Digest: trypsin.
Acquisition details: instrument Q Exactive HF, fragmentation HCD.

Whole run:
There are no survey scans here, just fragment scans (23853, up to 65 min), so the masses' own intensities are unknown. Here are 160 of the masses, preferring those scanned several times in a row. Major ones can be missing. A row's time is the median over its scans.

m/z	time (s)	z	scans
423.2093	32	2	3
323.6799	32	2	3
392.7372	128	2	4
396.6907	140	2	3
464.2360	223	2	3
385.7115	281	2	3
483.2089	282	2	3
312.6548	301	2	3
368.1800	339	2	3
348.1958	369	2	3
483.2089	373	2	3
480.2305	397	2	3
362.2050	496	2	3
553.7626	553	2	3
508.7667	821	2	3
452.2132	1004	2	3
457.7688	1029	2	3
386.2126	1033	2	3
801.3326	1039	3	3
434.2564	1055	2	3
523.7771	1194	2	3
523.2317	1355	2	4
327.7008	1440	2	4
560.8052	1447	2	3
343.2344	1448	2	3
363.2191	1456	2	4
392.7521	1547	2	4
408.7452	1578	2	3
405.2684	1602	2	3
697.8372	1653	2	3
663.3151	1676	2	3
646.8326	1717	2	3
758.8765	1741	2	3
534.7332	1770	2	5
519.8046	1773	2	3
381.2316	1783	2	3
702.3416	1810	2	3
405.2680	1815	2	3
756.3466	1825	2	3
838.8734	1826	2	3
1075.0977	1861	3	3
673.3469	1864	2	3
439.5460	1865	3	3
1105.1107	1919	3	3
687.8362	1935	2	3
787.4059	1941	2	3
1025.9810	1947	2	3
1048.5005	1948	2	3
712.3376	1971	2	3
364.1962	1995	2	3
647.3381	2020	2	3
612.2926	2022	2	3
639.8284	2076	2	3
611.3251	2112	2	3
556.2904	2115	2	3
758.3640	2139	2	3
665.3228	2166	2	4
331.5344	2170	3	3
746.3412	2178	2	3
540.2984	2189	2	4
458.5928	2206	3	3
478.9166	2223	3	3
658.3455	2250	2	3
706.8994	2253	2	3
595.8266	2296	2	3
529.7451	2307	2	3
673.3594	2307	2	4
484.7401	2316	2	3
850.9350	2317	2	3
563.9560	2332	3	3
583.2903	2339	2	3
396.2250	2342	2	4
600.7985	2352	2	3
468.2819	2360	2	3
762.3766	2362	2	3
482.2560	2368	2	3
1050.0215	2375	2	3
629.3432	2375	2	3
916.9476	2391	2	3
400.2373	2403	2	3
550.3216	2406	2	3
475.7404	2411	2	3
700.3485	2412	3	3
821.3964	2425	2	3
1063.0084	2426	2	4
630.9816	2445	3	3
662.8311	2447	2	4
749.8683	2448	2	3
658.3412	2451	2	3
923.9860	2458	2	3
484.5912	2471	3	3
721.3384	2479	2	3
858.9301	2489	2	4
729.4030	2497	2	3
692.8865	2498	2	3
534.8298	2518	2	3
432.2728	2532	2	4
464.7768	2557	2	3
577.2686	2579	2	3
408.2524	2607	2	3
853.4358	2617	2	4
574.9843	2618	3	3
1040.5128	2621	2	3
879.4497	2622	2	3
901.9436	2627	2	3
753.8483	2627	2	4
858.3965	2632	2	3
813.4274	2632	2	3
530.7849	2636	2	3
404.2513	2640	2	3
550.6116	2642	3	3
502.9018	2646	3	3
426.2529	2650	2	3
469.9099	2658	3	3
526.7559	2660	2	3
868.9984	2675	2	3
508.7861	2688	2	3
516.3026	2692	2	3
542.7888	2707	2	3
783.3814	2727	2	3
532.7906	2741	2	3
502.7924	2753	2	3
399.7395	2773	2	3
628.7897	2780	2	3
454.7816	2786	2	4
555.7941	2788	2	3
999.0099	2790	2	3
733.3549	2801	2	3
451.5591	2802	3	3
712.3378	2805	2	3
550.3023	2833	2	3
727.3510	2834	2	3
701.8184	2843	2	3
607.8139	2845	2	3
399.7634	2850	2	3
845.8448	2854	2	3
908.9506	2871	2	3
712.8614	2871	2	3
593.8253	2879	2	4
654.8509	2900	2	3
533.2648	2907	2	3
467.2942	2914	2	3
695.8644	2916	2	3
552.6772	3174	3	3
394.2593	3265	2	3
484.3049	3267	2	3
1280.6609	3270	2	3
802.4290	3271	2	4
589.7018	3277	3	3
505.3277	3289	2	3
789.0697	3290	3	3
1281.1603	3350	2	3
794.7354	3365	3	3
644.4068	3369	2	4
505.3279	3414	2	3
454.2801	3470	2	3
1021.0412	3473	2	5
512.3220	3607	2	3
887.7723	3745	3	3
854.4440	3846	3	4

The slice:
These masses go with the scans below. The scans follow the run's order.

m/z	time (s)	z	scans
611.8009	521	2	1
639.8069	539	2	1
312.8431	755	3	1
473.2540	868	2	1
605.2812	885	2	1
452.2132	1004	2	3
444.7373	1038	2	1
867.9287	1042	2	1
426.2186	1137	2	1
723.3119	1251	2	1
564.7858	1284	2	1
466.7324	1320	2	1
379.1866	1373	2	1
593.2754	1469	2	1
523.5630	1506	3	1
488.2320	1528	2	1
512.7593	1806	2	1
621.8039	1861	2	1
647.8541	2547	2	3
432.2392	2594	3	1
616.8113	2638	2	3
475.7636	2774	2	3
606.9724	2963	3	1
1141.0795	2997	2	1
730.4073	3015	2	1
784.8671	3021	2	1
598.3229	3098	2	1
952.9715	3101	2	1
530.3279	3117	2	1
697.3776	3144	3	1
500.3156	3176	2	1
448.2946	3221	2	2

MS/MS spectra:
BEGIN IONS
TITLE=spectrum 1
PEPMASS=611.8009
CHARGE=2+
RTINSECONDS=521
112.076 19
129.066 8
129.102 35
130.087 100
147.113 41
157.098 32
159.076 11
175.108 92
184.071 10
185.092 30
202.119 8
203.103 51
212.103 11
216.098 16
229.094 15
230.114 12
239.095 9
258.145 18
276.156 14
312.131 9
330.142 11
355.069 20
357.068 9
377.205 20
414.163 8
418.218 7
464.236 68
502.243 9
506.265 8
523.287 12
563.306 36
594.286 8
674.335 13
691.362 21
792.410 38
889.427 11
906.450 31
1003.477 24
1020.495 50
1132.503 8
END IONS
Matches:
#1 TTNNTQVSTEK: 99%
Fragment annotation: 129.102 -> y(1)-H2O+, 130.087 -> y(1)-NH3+, 147.113 -> y(1)+, 175.108 -> a(2)+, 185.092 -> b(2)-H2O+, 202.119 -> int TQ-CO, 203.103 -> b(2)+, 212.103 -> int TQ-H2O, 216.098 -> int TN, 229.094 -> int NN, 230.114 -> int TQ, 258.145 -> y(2)-H2O+, 276.156 -> y(2)+, 312.131 -> int TNN-H2O, 330.142 -> int TNN, 377.205 -> y(3)+, 414.163 -> b(4)-NH3+, 464.236 -> y(4)+, 502.243 -> y(9)-NH3++, 563.306 -> y(5)+, 674.335 -> y(6)-NH3+, 691.362 -> y(6)+, 792.410 -> y(7)+, 889.427 -> y(8)-NH3+, 906.450 -> y(8)+, 1003.477 -> y(9)-NH3+, 1020.495 -> y(9)+

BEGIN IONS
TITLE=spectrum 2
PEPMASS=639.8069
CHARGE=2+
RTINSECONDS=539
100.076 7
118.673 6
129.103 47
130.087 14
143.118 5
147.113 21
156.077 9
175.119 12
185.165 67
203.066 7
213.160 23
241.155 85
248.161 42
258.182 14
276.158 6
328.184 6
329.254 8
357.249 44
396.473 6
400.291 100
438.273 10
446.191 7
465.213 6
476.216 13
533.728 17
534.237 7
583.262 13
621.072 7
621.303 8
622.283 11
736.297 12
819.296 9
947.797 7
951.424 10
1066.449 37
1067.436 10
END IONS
Matches:
#1 LVDSKDEEDTK: 99%
Fragment annotation: 129.103 -> y(1)-H2O+, 130.087 -> y(1)-NH3+, 147.113 -> y(1)+, 185.165 -> a(2)+, 213.160 -> b(2)+, 248.161 -> y(2)+, 328.184 -> b(3)+, 476.216 -> y(8)++, 533.728 -> y(9)++, 583.262 -> y(10)++, 736.297 -> y(6)+, 951.424 -> y(8)+, 1066.449 -> y(9)+

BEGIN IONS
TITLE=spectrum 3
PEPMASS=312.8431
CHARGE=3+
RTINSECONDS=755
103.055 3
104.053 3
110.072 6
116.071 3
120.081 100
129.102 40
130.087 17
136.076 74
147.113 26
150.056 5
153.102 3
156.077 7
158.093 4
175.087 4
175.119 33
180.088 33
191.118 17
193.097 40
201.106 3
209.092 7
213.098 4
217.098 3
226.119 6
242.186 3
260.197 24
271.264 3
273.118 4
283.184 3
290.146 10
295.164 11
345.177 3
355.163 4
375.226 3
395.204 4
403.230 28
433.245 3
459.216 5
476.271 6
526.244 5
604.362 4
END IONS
Matches:
#1 AFNKTDLK: 99%
Fragment annotation: 120.081 -> immonium F, 129.102 -> y(1)-H2O+, 130.087 -> y(1)-NH3+, 147.113 -> y(1)+, 191.118 -> a(2)+, 201.106 -> b(2)-H2O+, 242.186 -> y(2)-H2O+, 260.197 -> y(2)+, 345.177 -> int KTD, 375.226 -> y(3)+, 433.245 -> y(7)++, 476.271 -> y(4)+, 604.362 -> y(5)+

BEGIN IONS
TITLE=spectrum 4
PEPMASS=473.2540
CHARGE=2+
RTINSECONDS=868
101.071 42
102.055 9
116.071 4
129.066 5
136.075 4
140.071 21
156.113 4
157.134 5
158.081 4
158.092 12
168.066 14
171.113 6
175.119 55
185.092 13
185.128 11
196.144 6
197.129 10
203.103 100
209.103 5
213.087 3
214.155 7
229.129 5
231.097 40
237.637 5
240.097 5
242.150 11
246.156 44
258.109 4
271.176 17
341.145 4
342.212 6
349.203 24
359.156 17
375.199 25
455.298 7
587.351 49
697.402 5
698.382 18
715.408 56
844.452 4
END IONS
Matches:
#1 TEQIVEAR: 99%
Fragment annotation: 101.071 -> immonium Q, 102.055 -> immonium E, 158.092 -> y(1)-NH3+, 175.119 -> y(1)+, 203.103 -> a(2)+, 213.087 -> b(2)-H2O+, 214.155 -> int QI-CO, 229.129 -> y(2)-NH3+, 231.097 -> b(2)+, 237.637 -> y(4)++, 240.097 -> int EQ-H2O, 242.150 -> int QI, 246.156 -> y(2)+, 258.109 -> int EQ, 341.145 -> b(3)-H2O+, 349.203 -> y(6)-H2O++, 359.156 -> b(3)+, 375.199 -> y(3)+, 587.351 -> y(5)+, 697.402 -> y(6)-H2O+, 698.382 -> y(6)-NH3+, 715.408 -> y(6)+, 844.452 -> y(7)+

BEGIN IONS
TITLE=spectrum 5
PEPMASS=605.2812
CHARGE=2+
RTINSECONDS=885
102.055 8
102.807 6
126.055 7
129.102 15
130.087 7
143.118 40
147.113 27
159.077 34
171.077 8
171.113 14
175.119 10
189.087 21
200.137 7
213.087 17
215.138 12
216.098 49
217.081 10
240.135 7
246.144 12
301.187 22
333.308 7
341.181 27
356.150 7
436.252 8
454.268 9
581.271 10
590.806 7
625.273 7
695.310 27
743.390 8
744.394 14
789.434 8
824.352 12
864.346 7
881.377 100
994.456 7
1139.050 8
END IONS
Matches:
#1 TGGIGENSSMTR: 99%
Fragment annotation: 102.055 -> immonium E, 143.118 -> int GI-CO, 159.077 -> b(2)+, 171.113 -> int GI, 175.119 -> y(1)+, 216.098 -> b(3)+, 581.271 -> y(5)+, 695.310 -> y(6)+, 824.352 -> y(7)+, 864.346 -> y(8)-NH3+, 881.377 -> y(8)+, 994.456 -> y(9)+

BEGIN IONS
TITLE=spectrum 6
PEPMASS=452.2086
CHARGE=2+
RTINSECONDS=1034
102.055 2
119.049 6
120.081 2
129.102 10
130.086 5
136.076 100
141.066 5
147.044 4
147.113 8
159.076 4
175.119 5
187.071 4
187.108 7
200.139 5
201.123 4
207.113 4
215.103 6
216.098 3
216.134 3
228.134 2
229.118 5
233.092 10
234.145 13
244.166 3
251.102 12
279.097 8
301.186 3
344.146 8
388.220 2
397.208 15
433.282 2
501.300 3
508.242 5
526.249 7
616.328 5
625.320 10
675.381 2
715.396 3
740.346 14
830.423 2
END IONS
Matches:
#1 YDVEYSK: 99%
Fragment annotation: 102.055 -> immonium E, 129.102 -> y(1)-H2O+, 130.086 -> y(1)-NH3+, 136.076 -> immonium Y, 147.113 -> y(1)+, 187.108 -> int DV-CO, 201.123 -> int VE-CO, 215.103 -> int DV, 216.134 -> y(2)-H2O+, 229.118 -> int VE, 234.145 -> y(2)+, 251.102 -> a(2)+, 279.097 -> b(2)+, 344.146 -> int DVE, 397.208 -> y(3)+, 508.242 -> y(4)-H2O+, 526.249 -> y(4)+, 625.320 -> y(5)+, 740.346 -> y(6)+

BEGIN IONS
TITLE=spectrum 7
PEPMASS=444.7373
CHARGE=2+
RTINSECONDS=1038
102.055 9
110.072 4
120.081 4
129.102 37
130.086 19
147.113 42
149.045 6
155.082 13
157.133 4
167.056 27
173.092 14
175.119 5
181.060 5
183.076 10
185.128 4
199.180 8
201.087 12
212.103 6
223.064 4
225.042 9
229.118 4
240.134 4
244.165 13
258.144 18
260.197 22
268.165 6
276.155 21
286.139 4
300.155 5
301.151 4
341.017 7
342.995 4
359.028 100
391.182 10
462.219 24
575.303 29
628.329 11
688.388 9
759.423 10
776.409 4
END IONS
Matches:
#1 EAILADEK: 99%
Fragment annotation: 102.055 -> a(1)+, 129.102 -> y(1)-H2O+, 130.086 -> y(1)-NH3+, 147.113 -> y(1)+, 157.133 -> int AI-CO, 173.092 -> a(2)+, 183.076 -> b(2)-H2O+, 185.128 -> int AI, 201.087 -> b(2)+, 258.144 -> y(2)-H2O+, 276.155 -> y(2)+, 300.155 -> int LAD, 391.182 -> y(3)+, 462.219 -> y(4)+, 575.303 -> y(5)+, 688.388 -> y(6)+, 759.423 -> y(7)+

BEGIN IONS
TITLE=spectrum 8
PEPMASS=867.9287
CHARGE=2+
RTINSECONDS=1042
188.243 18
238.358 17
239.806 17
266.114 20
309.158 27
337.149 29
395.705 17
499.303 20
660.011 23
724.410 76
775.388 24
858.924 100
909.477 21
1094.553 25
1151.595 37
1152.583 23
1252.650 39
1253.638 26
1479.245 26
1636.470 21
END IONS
Matches:
#1 QGPAETGGQGQPQGPGLR: 90%
Fragment annotation: 266.114 -> b(3)-NH3+, 337.149 -> b(4)-NH3+, 499.303 -> y(5)+, 724.410 -> y(7)+, 775.388 -> y(16)++, 858.924 -> parent-H2O++, 909.477 -> y(9)+, 1094.553 -> y(11)+, 1151.595 -> y(12)+, 1252.650 -> y(13)+

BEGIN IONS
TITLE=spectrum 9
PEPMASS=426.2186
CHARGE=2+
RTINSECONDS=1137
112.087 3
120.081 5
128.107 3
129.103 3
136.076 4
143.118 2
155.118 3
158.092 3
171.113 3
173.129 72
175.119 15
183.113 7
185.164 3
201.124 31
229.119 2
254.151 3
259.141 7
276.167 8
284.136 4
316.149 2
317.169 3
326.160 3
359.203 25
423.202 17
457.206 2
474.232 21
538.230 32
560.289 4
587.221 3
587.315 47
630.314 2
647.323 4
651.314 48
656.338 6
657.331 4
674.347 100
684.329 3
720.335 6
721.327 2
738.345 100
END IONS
Matches:
#1 ISLDM[+15.9949]TR: 99%
Fragment annotation: 112.087 -> immonium R-NH3, 158.092 -> y(1)-NH3+, 173.129 -> a(2)+, 175.119 -> y(1)+, 183.113 -> b(2)-H2O+, 201.124 -> b(2)+, 229.119 -> int LD, 259.141 -> y(2)-NH3+, 276.167 -> y(2)+, 316.149 -> int SLD, 326.160 -> y(5)++, 359.203 -> y(3)-CH4SO+, 423.202 -> y(3)+, 474.232 -> y(4)-CH4SO+, 538.230 -> y(4)+, 587.315 -> y(5)-CH4SO+, 651.314 -> y(5)+, 674.347 -> y(6)-CH4SO+, 720.335 -> y(6)-H2O+, 738.345 -> y(6)+

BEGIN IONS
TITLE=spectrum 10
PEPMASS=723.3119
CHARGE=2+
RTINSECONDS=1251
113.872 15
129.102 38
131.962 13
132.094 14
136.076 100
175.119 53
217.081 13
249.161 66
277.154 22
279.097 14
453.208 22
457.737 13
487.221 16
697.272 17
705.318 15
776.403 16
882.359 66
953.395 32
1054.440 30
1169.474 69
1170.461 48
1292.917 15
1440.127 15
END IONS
Matches:
#1 LYDTAGQEDYDR: 99%
Fragment annotation: 136.076 -> immonium Y, 175.119 -> y(1)+, 217.081 -> int DT, 249.161 -> a(2)+, 277.154 -> b(2)+, 279.097 -> int YD, 453.208 -> y(3)+, 697.272 -> y(5)+, 882.359 -> y(7)+, 953.395 -> y(8)+, 1054.440 -> y(9)+, 1169.474 -> y(10)+

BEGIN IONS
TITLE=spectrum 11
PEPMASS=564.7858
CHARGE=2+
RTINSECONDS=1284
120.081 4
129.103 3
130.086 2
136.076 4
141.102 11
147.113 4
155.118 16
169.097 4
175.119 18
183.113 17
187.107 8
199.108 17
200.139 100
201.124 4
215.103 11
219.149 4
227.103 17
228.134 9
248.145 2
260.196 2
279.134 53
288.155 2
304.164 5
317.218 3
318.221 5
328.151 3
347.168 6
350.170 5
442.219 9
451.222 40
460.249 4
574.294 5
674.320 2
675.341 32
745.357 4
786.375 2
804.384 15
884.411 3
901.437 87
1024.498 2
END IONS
Matches:
#1 NIPETNIGDR: 99%
Fragment annotation: 175.119 -> y(1)+, 199.108 -> int PE-CO, 200.139 -> a(2)+, 227.103 -> int PE, 228.134 -> b(2)+, 279.134 -> y(5)-NH3++, 328.151 -> int PET, 347.168 -> y(3)+, 442.219 -> y(8)-H2O++, 451.222 -> y(8)++, 460.249 -> y(4)+, 574.294 -> y(5)+, 675.341 -> y(6)+, 786.375 -> y(7)-H2O+, 804.384 -> y(7)+, 884.411 -> y(8)-NH3+, 901.437 -> y(8)+

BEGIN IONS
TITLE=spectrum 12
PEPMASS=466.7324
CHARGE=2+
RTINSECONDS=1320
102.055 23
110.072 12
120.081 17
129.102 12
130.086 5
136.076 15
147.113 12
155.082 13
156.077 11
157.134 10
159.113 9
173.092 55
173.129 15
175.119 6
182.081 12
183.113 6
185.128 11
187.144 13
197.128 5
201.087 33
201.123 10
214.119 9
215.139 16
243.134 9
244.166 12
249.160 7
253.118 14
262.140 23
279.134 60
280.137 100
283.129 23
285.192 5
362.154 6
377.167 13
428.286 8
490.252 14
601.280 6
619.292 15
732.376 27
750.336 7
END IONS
Matches:
#1 AELELDDK: 99%
Fragment annotation: 102.055 -> immonium E, 129.102 -> y(1)-H2O+, 130.086 -> y(1)-NH3+, 147.113 -> y(1)+, 173.092 -> a(2)+, 201.087 -> b(2)+, 262.140 -> y(2)+, 377.167 -> y(3)+, 490.252 -> y(4)+, 601.280 -> y(5)-H2O+, 619.292 -> y(5)+, 732.376 -> y(6)+

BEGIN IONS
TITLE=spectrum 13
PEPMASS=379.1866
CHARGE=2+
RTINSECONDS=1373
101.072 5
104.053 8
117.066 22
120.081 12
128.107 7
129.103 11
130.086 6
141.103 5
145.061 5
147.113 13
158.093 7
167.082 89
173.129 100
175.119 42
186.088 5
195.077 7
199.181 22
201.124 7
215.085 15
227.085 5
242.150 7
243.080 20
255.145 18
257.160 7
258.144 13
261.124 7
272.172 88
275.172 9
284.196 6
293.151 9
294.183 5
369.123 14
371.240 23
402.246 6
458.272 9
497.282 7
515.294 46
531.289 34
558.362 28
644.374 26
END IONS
Matches:
#1 [-17.0265]-QMGSVPR: 99%
Fragment annotation: 101.072 -> immonium Q, 104.053 -> immonium M, 158.093 -> y(1)-NH3+, 175.119 -> y(1)+, 215.085 -> a(2)+, 243.080 -> b(2)+, 255.145 -> y(2)-NH3+, 272.172 -> y(2)+, 369.123 -> b(4)-H2O+, 371.240 -> y(3)+, 458.272 -> y(4)+, 497.282 -> y(5)-H2O+, 515.294 -> y(5)+

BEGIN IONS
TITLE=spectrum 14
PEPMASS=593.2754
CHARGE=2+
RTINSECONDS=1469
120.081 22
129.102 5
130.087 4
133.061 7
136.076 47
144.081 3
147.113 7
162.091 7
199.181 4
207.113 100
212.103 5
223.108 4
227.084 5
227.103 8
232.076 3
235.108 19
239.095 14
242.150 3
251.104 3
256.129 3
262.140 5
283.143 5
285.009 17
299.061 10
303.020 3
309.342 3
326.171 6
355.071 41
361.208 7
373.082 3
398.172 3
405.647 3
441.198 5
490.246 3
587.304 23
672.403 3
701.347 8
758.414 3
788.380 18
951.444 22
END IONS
Matches:
#1 SFYSNPEVDK: 99%
Fragment annotation: 120.081 -> immonium F, 129.102 -> y(1)-H2O+, 130.087 -> y(1)-NH3+, 136.076 -> immonium Y, 147.113 -> y(1)+, 207.113 -> a(2)+, 212.103 -> int NP, 223.108 -> int YS-CO, 227.103 -> int PE, 235.108 -> b(2)+, 251.104 -> int YS, 262.140 -> y(2)+, 326.171 -> int PEV, 361.208 -> y(3)+, 398.172 -> b(3)+, 441.198 -> int PEVD, 587.304 -> y(5)+, 701.347 -> y(6)+, 788.380 -> y(7)+, 951.444 -> y(8)+

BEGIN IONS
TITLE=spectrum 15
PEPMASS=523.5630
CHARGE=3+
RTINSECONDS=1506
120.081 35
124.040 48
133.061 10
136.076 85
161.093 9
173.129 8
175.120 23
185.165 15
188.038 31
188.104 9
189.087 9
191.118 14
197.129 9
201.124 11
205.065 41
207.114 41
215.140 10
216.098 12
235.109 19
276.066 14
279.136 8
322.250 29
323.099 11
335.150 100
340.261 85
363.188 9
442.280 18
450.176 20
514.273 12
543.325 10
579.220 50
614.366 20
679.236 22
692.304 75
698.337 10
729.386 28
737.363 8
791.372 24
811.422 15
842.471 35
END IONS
Matches:
#1 TSNTC[+57.0215]DVVLEDC[+57.0215]R: 99%
Fragment annotation: 161.093 -> a(2)+, 175.120 -> y(1)+, 189.087 -> b(2)+, 335.150 -> y(2)+, 450.176 -> y(3)+, 579.220 -> y(4)+, 679.236 -> b(6)+, 692.304 -> y(5)+, 791.372 -> y(6)+

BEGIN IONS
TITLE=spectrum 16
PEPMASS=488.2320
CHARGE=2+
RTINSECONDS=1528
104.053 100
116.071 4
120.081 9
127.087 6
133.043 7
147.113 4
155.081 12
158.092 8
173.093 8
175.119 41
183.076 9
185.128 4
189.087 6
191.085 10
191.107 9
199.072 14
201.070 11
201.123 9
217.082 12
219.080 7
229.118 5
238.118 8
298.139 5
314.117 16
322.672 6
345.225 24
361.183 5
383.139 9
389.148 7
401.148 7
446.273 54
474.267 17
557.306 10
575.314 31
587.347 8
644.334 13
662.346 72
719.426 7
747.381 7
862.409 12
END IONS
Matches:
#1 [-17.0265]-QAMSETGIR: 99%
Fragment annotation: 104.053 -> immonium M, 155.081 -> a(2)+, 158.092 -> y(1)-NH3+, 175.119 -> y(1)+, 183.076 -> b(2)+, 189.087 -> int SE-CO, 191.085 -> int MS-CO, 199.072 -> int SE-H2O, 201.070 -> int MS-H2O, 217.082 -> int SE, 219.080 -> int MS, 314.117 -> b(3)+, 322.672 -> y(6)-H2O++, 345.225 -> y(3)+, 383.139 -> b(4)-H2O+, 401.148 -> b(4)+, 446.273 -> y(4)+, 557.306 -> y(5)-H2O+, 575.314 -> y(5)+, 644.334 -> y(6)-H2O+, 662.346 -> y(6)+

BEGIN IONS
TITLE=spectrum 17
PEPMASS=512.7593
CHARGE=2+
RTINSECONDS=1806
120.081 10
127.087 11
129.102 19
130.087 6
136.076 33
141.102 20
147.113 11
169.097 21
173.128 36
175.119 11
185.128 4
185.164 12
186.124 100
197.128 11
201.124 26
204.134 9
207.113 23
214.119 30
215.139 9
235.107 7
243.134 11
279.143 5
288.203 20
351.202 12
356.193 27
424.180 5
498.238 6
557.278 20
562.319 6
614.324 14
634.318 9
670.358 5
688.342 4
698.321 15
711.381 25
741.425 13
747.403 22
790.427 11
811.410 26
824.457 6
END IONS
Matches:
#1 NVLAEM[+15.9949]FGK: 99%
Fragment annotation: 120.081 -> immonium F, 129.102 -> y(1)-H2O+, 130.087 -> y(1)-NH3+, 147.113 -> y(1)+, 186.124 -> a(2)+, 204.134 -> y(2)+, 214.119 -> b(2)+, 351.202 -> y(3)+, 498.238 -> y(4)+, 634.318 -> y(6)-CH4SO+, 698.321 -> y(6)+, 747.403 -> y(7)-CH4SO+, 811.410 -> y(7)+

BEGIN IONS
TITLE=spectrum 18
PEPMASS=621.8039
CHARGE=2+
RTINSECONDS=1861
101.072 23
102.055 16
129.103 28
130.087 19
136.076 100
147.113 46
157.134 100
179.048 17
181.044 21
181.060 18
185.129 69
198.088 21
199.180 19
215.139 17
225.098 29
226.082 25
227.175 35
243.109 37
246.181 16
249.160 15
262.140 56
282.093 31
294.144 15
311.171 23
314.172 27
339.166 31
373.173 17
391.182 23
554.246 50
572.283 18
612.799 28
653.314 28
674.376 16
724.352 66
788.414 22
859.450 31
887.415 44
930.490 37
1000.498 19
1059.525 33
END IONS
Matches:
#1 QNLYAVYEDK: 99%
Fragment annotation: 101.072 -> a(1)+, 102.055 -> immonium E, 129.103 -> y(1)-H2O+, 130.087 -> y(1)-NH3+, 136.076 -> immonium Y, 147.113 -> y(1)+, 225.098 -> b(2)-H2O+, 226.082 -> b(2)-NH3+, 243.109 -> b(2)+, 262.140 -> y(2)+, 339.166 -> b(3)-NH3+, 373.173 -> y(3)-H2O+, 391.182 -> y(3)+, 554.246 -> y(4)+, 572.283 -> b(5)-H2O+, 612.799 -> parent-H2O++, 653.314 -> y(5)+, 724.352 -> y(6)+, 887.415 -> y(7)+, 1000.498 -> y(8)+
Further peaks fit a co-eluting peptide: ALEAANGELEVK, charge 2, m/z 622.33; its peaks: 185.129 -> b(2)+, 246.181 -> y(2)+, 314.172 -> b(3)+, 674.376 -> y(6)+, 788.414 -> y(7)+, 859.450 -> y(8)+, 930.490 -> y(9)+, 1059.525 -> y(10)+

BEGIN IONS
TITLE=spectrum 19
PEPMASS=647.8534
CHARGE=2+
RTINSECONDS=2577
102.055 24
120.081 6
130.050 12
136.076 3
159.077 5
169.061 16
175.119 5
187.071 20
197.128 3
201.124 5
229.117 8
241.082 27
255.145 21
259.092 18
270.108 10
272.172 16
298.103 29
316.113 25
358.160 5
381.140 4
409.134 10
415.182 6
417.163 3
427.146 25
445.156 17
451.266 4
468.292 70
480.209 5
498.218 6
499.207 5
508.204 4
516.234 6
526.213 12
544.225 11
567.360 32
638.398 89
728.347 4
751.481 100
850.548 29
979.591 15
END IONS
Matches:
#1 EGEEVIAVPVPR: 99%
Fragment annotation: 102.055 -> a(1)+, 159.077 -> a(2)+, 169.061 -> b(2)-H2O+, 175.119 -> y(1)+, 187.071 -> b(2)+, 197.128 -> int VP, 201.124 -> int EV-CO, 229.117 -> int EV, 241.082 -> int EE-H2O, 255.145 -> y(2)-NH3+, 259.092 -> int EE, 272.172 -> y(2)+, 298.103 -> b(3)-H2O+, 316.113 -> b(3)+, 358.160 -> int EEV, 415.182 -> int GEEV, 417.163 -> a(4)+, 427.146 -> b(4)-H2O+, 445.156 -> b(4)+, 451.266 -> y(4)-NH3+, 468.292 -> y(4)+, 526.213 -> b(5)-H2O+, 544.225 -> b(5)+, 567.360 -> y(5)+, 638.398 -> y(6)+, 728.347 -> b(7)+, 751.481 -> y(7)+, 850.548 -> y(8)+, 979.591 -> y(9)+

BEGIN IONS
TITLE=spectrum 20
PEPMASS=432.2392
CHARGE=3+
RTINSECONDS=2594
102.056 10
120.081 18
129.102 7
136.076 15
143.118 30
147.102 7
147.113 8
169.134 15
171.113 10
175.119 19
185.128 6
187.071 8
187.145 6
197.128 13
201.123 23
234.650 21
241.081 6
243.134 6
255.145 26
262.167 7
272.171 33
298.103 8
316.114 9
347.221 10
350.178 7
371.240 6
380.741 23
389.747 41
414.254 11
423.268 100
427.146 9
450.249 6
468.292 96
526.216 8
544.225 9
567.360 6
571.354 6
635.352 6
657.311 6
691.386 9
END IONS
Same neutral mass as scan 19, in a different charge state and at about the same time. The peaks in common include scan 19's b(2)+, b(3)+, b(5)+, y(1)+, y(2)+, y(4)+ and y(5)+.
Matches:
#1 EGEEVIAVPVPR: 99%
Fragment annotation: 102.056 -> a(1)+, 143.118 -> int AV-CO, 169.134 -> int VP-CO, 171.113 -> int AV, 175.119 -> y(1)+, 185.128 -> int IA, 187.071 -> b(2)+, 197.128 -> int VP, 234.650 -> y(4)++, 255.145 -> y(2)-NH3+, 272.171 -> y(2)+, 298.103 -> b(3)-H2O+, 316.114 -> b(3)+, 371.240 -> y(3)+, 427.146 -> b(4)-H2O+, 468.292 -> y(4)+, 526.216 -> b(5)-H2O+, 544.225 -> b(5)+, 567.360 -> y(5)+, 657.311 -> b(6)+

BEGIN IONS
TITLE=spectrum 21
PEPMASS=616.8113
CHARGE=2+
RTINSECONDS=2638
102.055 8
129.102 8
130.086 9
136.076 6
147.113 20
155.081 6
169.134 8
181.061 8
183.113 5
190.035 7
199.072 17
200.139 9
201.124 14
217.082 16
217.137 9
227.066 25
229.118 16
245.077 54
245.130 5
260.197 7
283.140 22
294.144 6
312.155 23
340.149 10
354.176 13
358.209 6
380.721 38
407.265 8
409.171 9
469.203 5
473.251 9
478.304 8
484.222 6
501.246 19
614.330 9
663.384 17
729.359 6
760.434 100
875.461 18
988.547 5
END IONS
Matches:
#1 EDIDPGQAFIK: 99%
Fragment annotation: 102.055 -> a(1)+, 129.102 -> y(1)-H2O+, 130.086 -> y(1)-NH3+, 147.113 -> y(1)+, 155.081 -> int PG, 201.124 -> int DI-CO, 217.082 -> a(2)+, 227.066 -> b(2)-H2O+, 229.118 -> int DI, 245.077 -> b(2)+, 260.197 -> y(2)+, 283.140 -> int PGQ, 340.149 -> b(3)-H2O+, 354.176 -> int PGQA, 380.721 -> y(7)++, 407.265 -> y(3)+, 478.304 -> y(4)+, 501.246 -> int PGQAF, 614.330 -> int PGQAFI, 663.384 -> y(6)+, 760.434 -> y(7)+, 875.461 -> y(8)+, 988.547 -> y(9)+

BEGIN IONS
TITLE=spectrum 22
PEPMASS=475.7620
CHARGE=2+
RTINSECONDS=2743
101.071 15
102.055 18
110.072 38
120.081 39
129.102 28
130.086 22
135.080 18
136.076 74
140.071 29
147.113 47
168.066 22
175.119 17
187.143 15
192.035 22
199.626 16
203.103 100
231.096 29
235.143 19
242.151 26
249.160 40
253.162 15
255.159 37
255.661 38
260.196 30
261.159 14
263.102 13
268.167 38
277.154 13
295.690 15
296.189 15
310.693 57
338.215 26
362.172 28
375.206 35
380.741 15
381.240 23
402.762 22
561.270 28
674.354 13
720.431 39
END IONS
Matches:
#1 TEFDVVLK: 90%
Fragment annotation: 102.055 -> immonium E, 120.081 -> immonium F, 129.102 -> y(1)-H2O+, 130.086 -> y(1)-NH3+, 147.113 -> y(1)+, 203.103 -> a(2)+, 231.096 -> b(2)+, 260.196 -> y(2)+, 362.172 -> int FDV, 720.431 -> y(6)+

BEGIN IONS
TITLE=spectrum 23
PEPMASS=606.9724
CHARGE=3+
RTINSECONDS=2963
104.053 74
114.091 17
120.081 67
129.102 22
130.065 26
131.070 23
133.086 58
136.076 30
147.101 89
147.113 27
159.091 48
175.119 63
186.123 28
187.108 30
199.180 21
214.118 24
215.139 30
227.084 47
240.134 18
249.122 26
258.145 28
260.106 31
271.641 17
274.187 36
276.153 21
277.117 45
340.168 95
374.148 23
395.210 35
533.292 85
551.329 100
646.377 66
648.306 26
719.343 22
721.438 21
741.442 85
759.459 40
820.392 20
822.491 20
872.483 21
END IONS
Matches:
#1 MQNPVTGSGGMLIGTVEK: 90%
Fragment annotation: 104.053 -> immonium M, 129.102 -> y(1)-H2O+, 147.113 -> y(1)+, 258.145 -> y(2)-H2O+, 260.106 -> b(2)+, 276.153 -> y(2)+, 374.148 -> b(3)+, 533.292 -> y(5)+, 646.377 -> y(6)+, 741.442 -> y(7)-H2O+, 759.459 -> y(7)+, 872.483 -> y(8)-H2O+

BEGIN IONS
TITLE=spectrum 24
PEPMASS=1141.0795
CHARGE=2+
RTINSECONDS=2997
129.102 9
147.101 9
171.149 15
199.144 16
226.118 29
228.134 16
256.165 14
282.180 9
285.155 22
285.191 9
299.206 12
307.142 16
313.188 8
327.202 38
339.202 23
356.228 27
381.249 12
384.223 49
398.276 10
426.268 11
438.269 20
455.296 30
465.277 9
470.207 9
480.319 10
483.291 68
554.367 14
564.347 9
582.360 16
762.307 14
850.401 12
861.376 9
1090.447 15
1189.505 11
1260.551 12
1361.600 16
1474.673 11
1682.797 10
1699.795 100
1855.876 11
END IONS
Matches:
#1 VVAGVGVPQLTAVNDVYEYC[+57.0215]K: 98%
Fragment annotation: 129.102 -> y(1)-H2O+, 171.149 -> a(2)+, 199.144 -> b(2)+, 226.118 -> int PQ, 228.134 -> int VAG, 256.165 -> int VGV, 285.155 -> int AVN, 299.206 -> a(4)+, 307.142 -> y(2)+, 313.188 -> int GVGV, 327.202 -> b(4)+, 339.202 -> int PQL, 398.276 -> a(5)+, 426.268 -> b(5)+, 438.269 -> int VPQL, 455.296 -> a(6)+, 465.277 -> b(6)-H2O+, 470.207 -> y(3)+, 483.291 -> b(6)+, 554.367 -> a(7)+, 564.347 -> b(7)-H2O+, 582.360 -> b(7)+, 762.307 -> y(5)+, 850.401 -> y(14)++, 861.376 -> y(6)+, 1090.447 -> y(8)+, 1189.505 -> y(9)+, 1260.551 -> y(10)+, 1361.600 -> y(11)+, 1474.673 -> y(12)+, 1699.795 -> y(14)+, 1855.876 -> y(16)+

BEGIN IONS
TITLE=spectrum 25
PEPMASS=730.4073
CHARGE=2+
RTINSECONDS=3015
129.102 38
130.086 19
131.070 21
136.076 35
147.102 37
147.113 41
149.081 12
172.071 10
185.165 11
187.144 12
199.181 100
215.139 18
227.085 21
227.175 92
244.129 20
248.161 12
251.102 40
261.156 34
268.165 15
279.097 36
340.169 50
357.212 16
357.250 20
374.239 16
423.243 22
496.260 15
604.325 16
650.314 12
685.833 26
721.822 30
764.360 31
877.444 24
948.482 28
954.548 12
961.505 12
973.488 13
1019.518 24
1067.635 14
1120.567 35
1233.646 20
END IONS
Matches:
#1 LIITAAIC[+57.0215]GAEVTK: 90%
Fragment annotation: 129.102 -> y(1)-H2O+, 130.086 -> y(1)-NH3+, 147.113 -> y(1)+, 187.144 -> int IT-CO, 199.181 -> a(2)+, 215.139 -> int IT, 227.175 -> b(2)+, 244.129 -> int TAA, 248.161 -> y(2)+, 357.212 -> int ITAA, 604.325 -> y(6)+, 764.360 -> y(7)+, 877.444 -> y(8)+, 948.482 -> y(9)+, 1019.518 -> y(10)+, 1120.567 -> y(11)+, 1233.646 -> y(12)+

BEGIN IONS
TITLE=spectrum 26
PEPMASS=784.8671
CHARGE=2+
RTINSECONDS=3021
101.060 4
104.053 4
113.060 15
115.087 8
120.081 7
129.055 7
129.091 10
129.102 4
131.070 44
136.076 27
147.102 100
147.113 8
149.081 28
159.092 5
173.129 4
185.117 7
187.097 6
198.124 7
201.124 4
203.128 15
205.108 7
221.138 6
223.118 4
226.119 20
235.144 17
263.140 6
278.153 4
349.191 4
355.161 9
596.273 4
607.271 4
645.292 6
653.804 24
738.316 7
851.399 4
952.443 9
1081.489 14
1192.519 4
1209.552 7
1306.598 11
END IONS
Matches:
#1 VYPQETLMEEAMK: 99%
Fragment annotation: 104.053 -> immonium M, 129.102 -> y(1)-H2O+, 136.076 -> immonium Y, 147.113 -> y(1)+, 235.144 -> a(2)+, 263.140 -> b(2)+, 278.153 -> y(2)+, 349.191 -> y(3)+, 355.161 -> int PQE, 596.273 -> y(10)-H2O++, 607.271 -> y(5)+, 645.292 -> y(11)-NH3++, 653.804 -> y(11)++, 738.316 -> y(6)+, 851.399 -> y(7)+, 952.443 -> y(8)+, 1081.489 -> y(9)+, 1192.519 -> y(10)-NH3+, 1209.552 -> y(10)+, 1306.598 -> y(11)+

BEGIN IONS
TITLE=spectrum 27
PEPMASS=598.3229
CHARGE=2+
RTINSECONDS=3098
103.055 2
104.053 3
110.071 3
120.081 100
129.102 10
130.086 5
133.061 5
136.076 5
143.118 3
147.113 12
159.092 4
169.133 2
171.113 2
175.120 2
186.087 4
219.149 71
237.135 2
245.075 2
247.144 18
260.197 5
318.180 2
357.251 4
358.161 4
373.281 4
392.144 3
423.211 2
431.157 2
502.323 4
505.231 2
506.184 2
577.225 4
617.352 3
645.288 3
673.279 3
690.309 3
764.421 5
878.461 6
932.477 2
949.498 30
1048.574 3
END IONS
Matches:
#1 FVANFDELLK: 99%
Fragment annotation: 120.081 -> immonium F, 129.102 -> y(1)-H2O+, 130.086 -> y(1)-NH3+, 143.118 -> int VA-CO, 147.113 -> y(1)+, 171.113 -> int VA, 186.087 -> int AN, 219.149 -> a(2)+, 245.075 -> int DE, 247.144 -> b(2)+, 260.197 -> y(2)+, 318.180 -> b(3)+, 358.161 -> int DEL, 373.281 -> y(3)+, 392.144 -> int FDE, 502.323 -> y(4)+, 505.231 -> int FDEL, 617.352 -> y(5)+, 764.421 -> y(6)+, 878.461 -> y(7)+, 932.477 -> y(8)-NH3+, 949.498 -> y(8)+, 1048.574 -> y(9)+

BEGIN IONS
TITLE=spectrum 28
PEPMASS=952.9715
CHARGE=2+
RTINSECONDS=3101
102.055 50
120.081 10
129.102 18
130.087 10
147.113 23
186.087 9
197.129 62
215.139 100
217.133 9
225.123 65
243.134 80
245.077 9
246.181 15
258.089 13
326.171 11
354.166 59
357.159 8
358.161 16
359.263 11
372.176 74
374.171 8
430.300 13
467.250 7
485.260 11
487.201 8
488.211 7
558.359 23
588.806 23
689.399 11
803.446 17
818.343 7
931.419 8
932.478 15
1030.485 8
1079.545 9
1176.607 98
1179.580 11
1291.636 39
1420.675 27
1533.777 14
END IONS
Matches:
#1 EIELEDPFENMGAALVK: 99%
Fragment annotation: 102.055 -> a(1)+, 120.081 -> immonium F, 129.102 -> y(1)-H2O+, 130.087 -> y(1)-NH3+, 147.113 -> y(1)+, 215.139 -> a(2)+, 225.123 -> b(2)-H2O+, 243.134 -> b(2)+, 245.077 -> int ED, 246.181 -> y(2)+, 354.166 -> b(3)-H2O+, 358.161 -> int LED, 359.263 -> y(3)+, 372.176 -> b(3)+, 374.171 -> int PFE, 430.300 -> y(4)+, 467.250 -> b(4)-H2O+, 485.260 -> b(4)+, 487.201 -> int ELED, 488.211 -> int PFEN, 558.359 -> y(6)+, 588.806 -> y(11)++, 689.399 -> y(7)+, 803.446 -> y(8)+, 932.478 -> y(9)+, 1079.545 -> y(10)+, 1176.607 -> y(11)+, 1291.636 -> y(12)+, 1420.675 -> y(13)+, 1533.777 -> y(14)+

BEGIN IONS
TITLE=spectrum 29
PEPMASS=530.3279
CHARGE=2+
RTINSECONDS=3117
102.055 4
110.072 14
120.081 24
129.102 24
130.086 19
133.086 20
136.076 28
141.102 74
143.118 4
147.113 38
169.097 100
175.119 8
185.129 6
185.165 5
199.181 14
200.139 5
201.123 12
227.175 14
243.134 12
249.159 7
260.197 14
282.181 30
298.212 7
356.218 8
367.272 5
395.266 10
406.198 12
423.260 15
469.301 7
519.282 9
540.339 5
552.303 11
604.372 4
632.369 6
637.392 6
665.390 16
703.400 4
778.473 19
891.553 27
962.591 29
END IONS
Matches:
#1 PALLLEYIK: 99%
Fragment annotation: 102.055 -> immonium E, 129.102 -> y(1)-H2O+, 130.086 -> y(1)-NH3+, 136.076 -> immonium Y, 141.102 -> a(2)+, 147.113 -> y(1)+, 169.097 -> b(2)+, 185.129 -> int AL, 199.181 -> int LL-CO, 227.175 -> int LL, 243.134 -> int LE, 260.197 -> y(2)+, 282.181 -> b(3)+, 298.212 -> int ALL, 356.218 -> int LLE, 367.272 -> a(4)+, 395.266 -> b(4)+, 406.198 -> int LEY, 423.260 -> y(3)+, 469.301 -> int LLLE, 519.282 -> int LLEY, 552.303 -> y(4)+, 637.392 -> b(6)+, 665.390 -> y(5)+, 778.473 -> y(6)+, 891.553 -> y(7)+, 962.591 -> y(8)+

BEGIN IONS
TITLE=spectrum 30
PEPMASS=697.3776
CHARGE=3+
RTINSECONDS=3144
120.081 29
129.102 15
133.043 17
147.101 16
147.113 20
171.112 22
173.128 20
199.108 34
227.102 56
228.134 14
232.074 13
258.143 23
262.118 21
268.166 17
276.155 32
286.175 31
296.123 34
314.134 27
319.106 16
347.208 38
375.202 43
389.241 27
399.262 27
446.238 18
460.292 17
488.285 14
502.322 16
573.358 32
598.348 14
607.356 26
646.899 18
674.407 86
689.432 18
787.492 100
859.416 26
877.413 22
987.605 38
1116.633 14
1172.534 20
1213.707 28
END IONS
Matches:
#1 IGGFIAC[+57.0215]GTPESIITALIEK: 99%
Fragment annotation: 120.081 -> immonium F, 129.102 -> y(1)-H2O+, 133.043 -> immonium C(cam), 147.113 -> y(1)+, 171.112 -> b(2)+, 199.108 -> int TP, 227.102 -> int PE, 228.134 -> b(3)+, 232.074 -> int AC[+57.0215], 258.143 -> y(2)-H2O+, 262.118 -> int GGF, 268.166 -> int ITA-H2O, 276.155 -> y(2)+, 286.175 -> int ITA, 296.123 -> int PES-H2O, 314.134 -> int PES, 319.106 -> int C[+57.0215]GT, 347.208 -> a(4)+, 375.202 -> b(4)+, 389.241 -> y(3)+, 399.262 -> int IITA, 460.292 -> a(5)+, 488.285 -> b(5)+, 502.322 -> y(4)+, 573.358 -> y(5)+, 598.348 -> y(11)-H2O++, 607.356 -> y(11)++, 674.407 -> y(6)+, 787.492 -> y(7)+, 859.416 -> b(9)-H2O+, 877.413 -> b(9)+, 987.605 -> y(9)+, 1172.534 -> b(12)-H2O+, 1213.707 -> y(11)+

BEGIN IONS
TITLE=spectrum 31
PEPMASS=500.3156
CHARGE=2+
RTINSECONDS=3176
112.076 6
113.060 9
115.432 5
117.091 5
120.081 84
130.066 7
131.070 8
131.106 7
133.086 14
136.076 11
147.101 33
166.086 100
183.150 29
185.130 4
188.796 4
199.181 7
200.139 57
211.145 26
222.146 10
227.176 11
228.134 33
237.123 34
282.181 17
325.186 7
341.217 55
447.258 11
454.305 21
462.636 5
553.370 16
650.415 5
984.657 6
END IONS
Matches:
#1 NILLVPIAF: 99%
Fragment annotation: 120.081 -> immonium F, 166.086 -> y(1)+, 183.150 -> int PI-CO, 185.130 -> int IA, 199.181 -> int IL-CO, 200.139 -> a(2)+, 211.145 -> int PI, 227.176 -> int IL, 228.134 -> b(2)+, 237.123 -> y(2)+, 282.181 -> int PIA, 341.217 -> b(3)+, 447.258 -> y(4)+, 454.305 -> b(4)+, 553.370 -> b(5)+, 650.415 -> b(6)+

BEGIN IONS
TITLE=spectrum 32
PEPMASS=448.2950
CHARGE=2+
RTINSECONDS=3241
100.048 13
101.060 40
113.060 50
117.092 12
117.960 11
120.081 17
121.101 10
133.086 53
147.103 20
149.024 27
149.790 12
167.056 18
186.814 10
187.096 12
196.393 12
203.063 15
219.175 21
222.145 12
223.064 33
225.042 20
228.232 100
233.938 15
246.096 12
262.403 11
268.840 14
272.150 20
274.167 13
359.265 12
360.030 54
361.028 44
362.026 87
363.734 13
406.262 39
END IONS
Matches: unidentified

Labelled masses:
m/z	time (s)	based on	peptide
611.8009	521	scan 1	TTNNTQVSTEK
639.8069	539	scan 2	LVDSKDEEDTK
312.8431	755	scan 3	AFNKTDLK
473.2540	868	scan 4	TEQIVEAR
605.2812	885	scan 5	TGGIGENSSMTR
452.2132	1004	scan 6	YDVEYSK
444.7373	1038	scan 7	EAILADEK
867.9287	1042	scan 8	QGPAETGGQGQPQGPGLR
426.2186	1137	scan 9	ISLDM[+15.9949]TR
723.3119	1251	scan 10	LYDTAGQEDYDR
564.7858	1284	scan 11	NIPETNIGDR
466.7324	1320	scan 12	AELELDDK
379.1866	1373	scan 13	[-17.0265]-QMGSVPR
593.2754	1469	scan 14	SFYSNPEVDK
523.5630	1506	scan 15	TSNTC[+57.0215]DVVLEDC[+57.0215]R
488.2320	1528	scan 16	[-17.0265]-QAMSETGIR
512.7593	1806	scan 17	NVLAEM[+15.9949]FGK
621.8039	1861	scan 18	QNLYAVYEDK
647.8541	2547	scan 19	EGEEVIAVPVPR
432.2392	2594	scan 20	EGEEVIAVPVPR
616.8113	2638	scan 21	EDIDPGQAFIK
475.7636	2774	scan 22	TEFDVVLK
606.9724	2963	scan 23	MQNPVTGSGGMLIGTVEK
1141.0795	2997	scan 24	VVAGVGVPQLTAVNDVYEYC[+57.0215]K
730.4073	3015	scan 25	LIITAAIC[+57.0215]GAEVTK
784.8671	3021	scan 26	VYPQETLMEEAMK
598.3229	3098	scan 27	FVANFDELLK
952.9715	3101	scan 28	EIELEDPFENMGAALVK
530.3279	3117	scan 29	PALLLEYIK
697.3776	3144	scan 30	IGGFIAC[+57.0215]GTPESIITALIEK
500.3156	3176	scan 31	NILLVPIAF
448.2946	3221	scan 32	unknown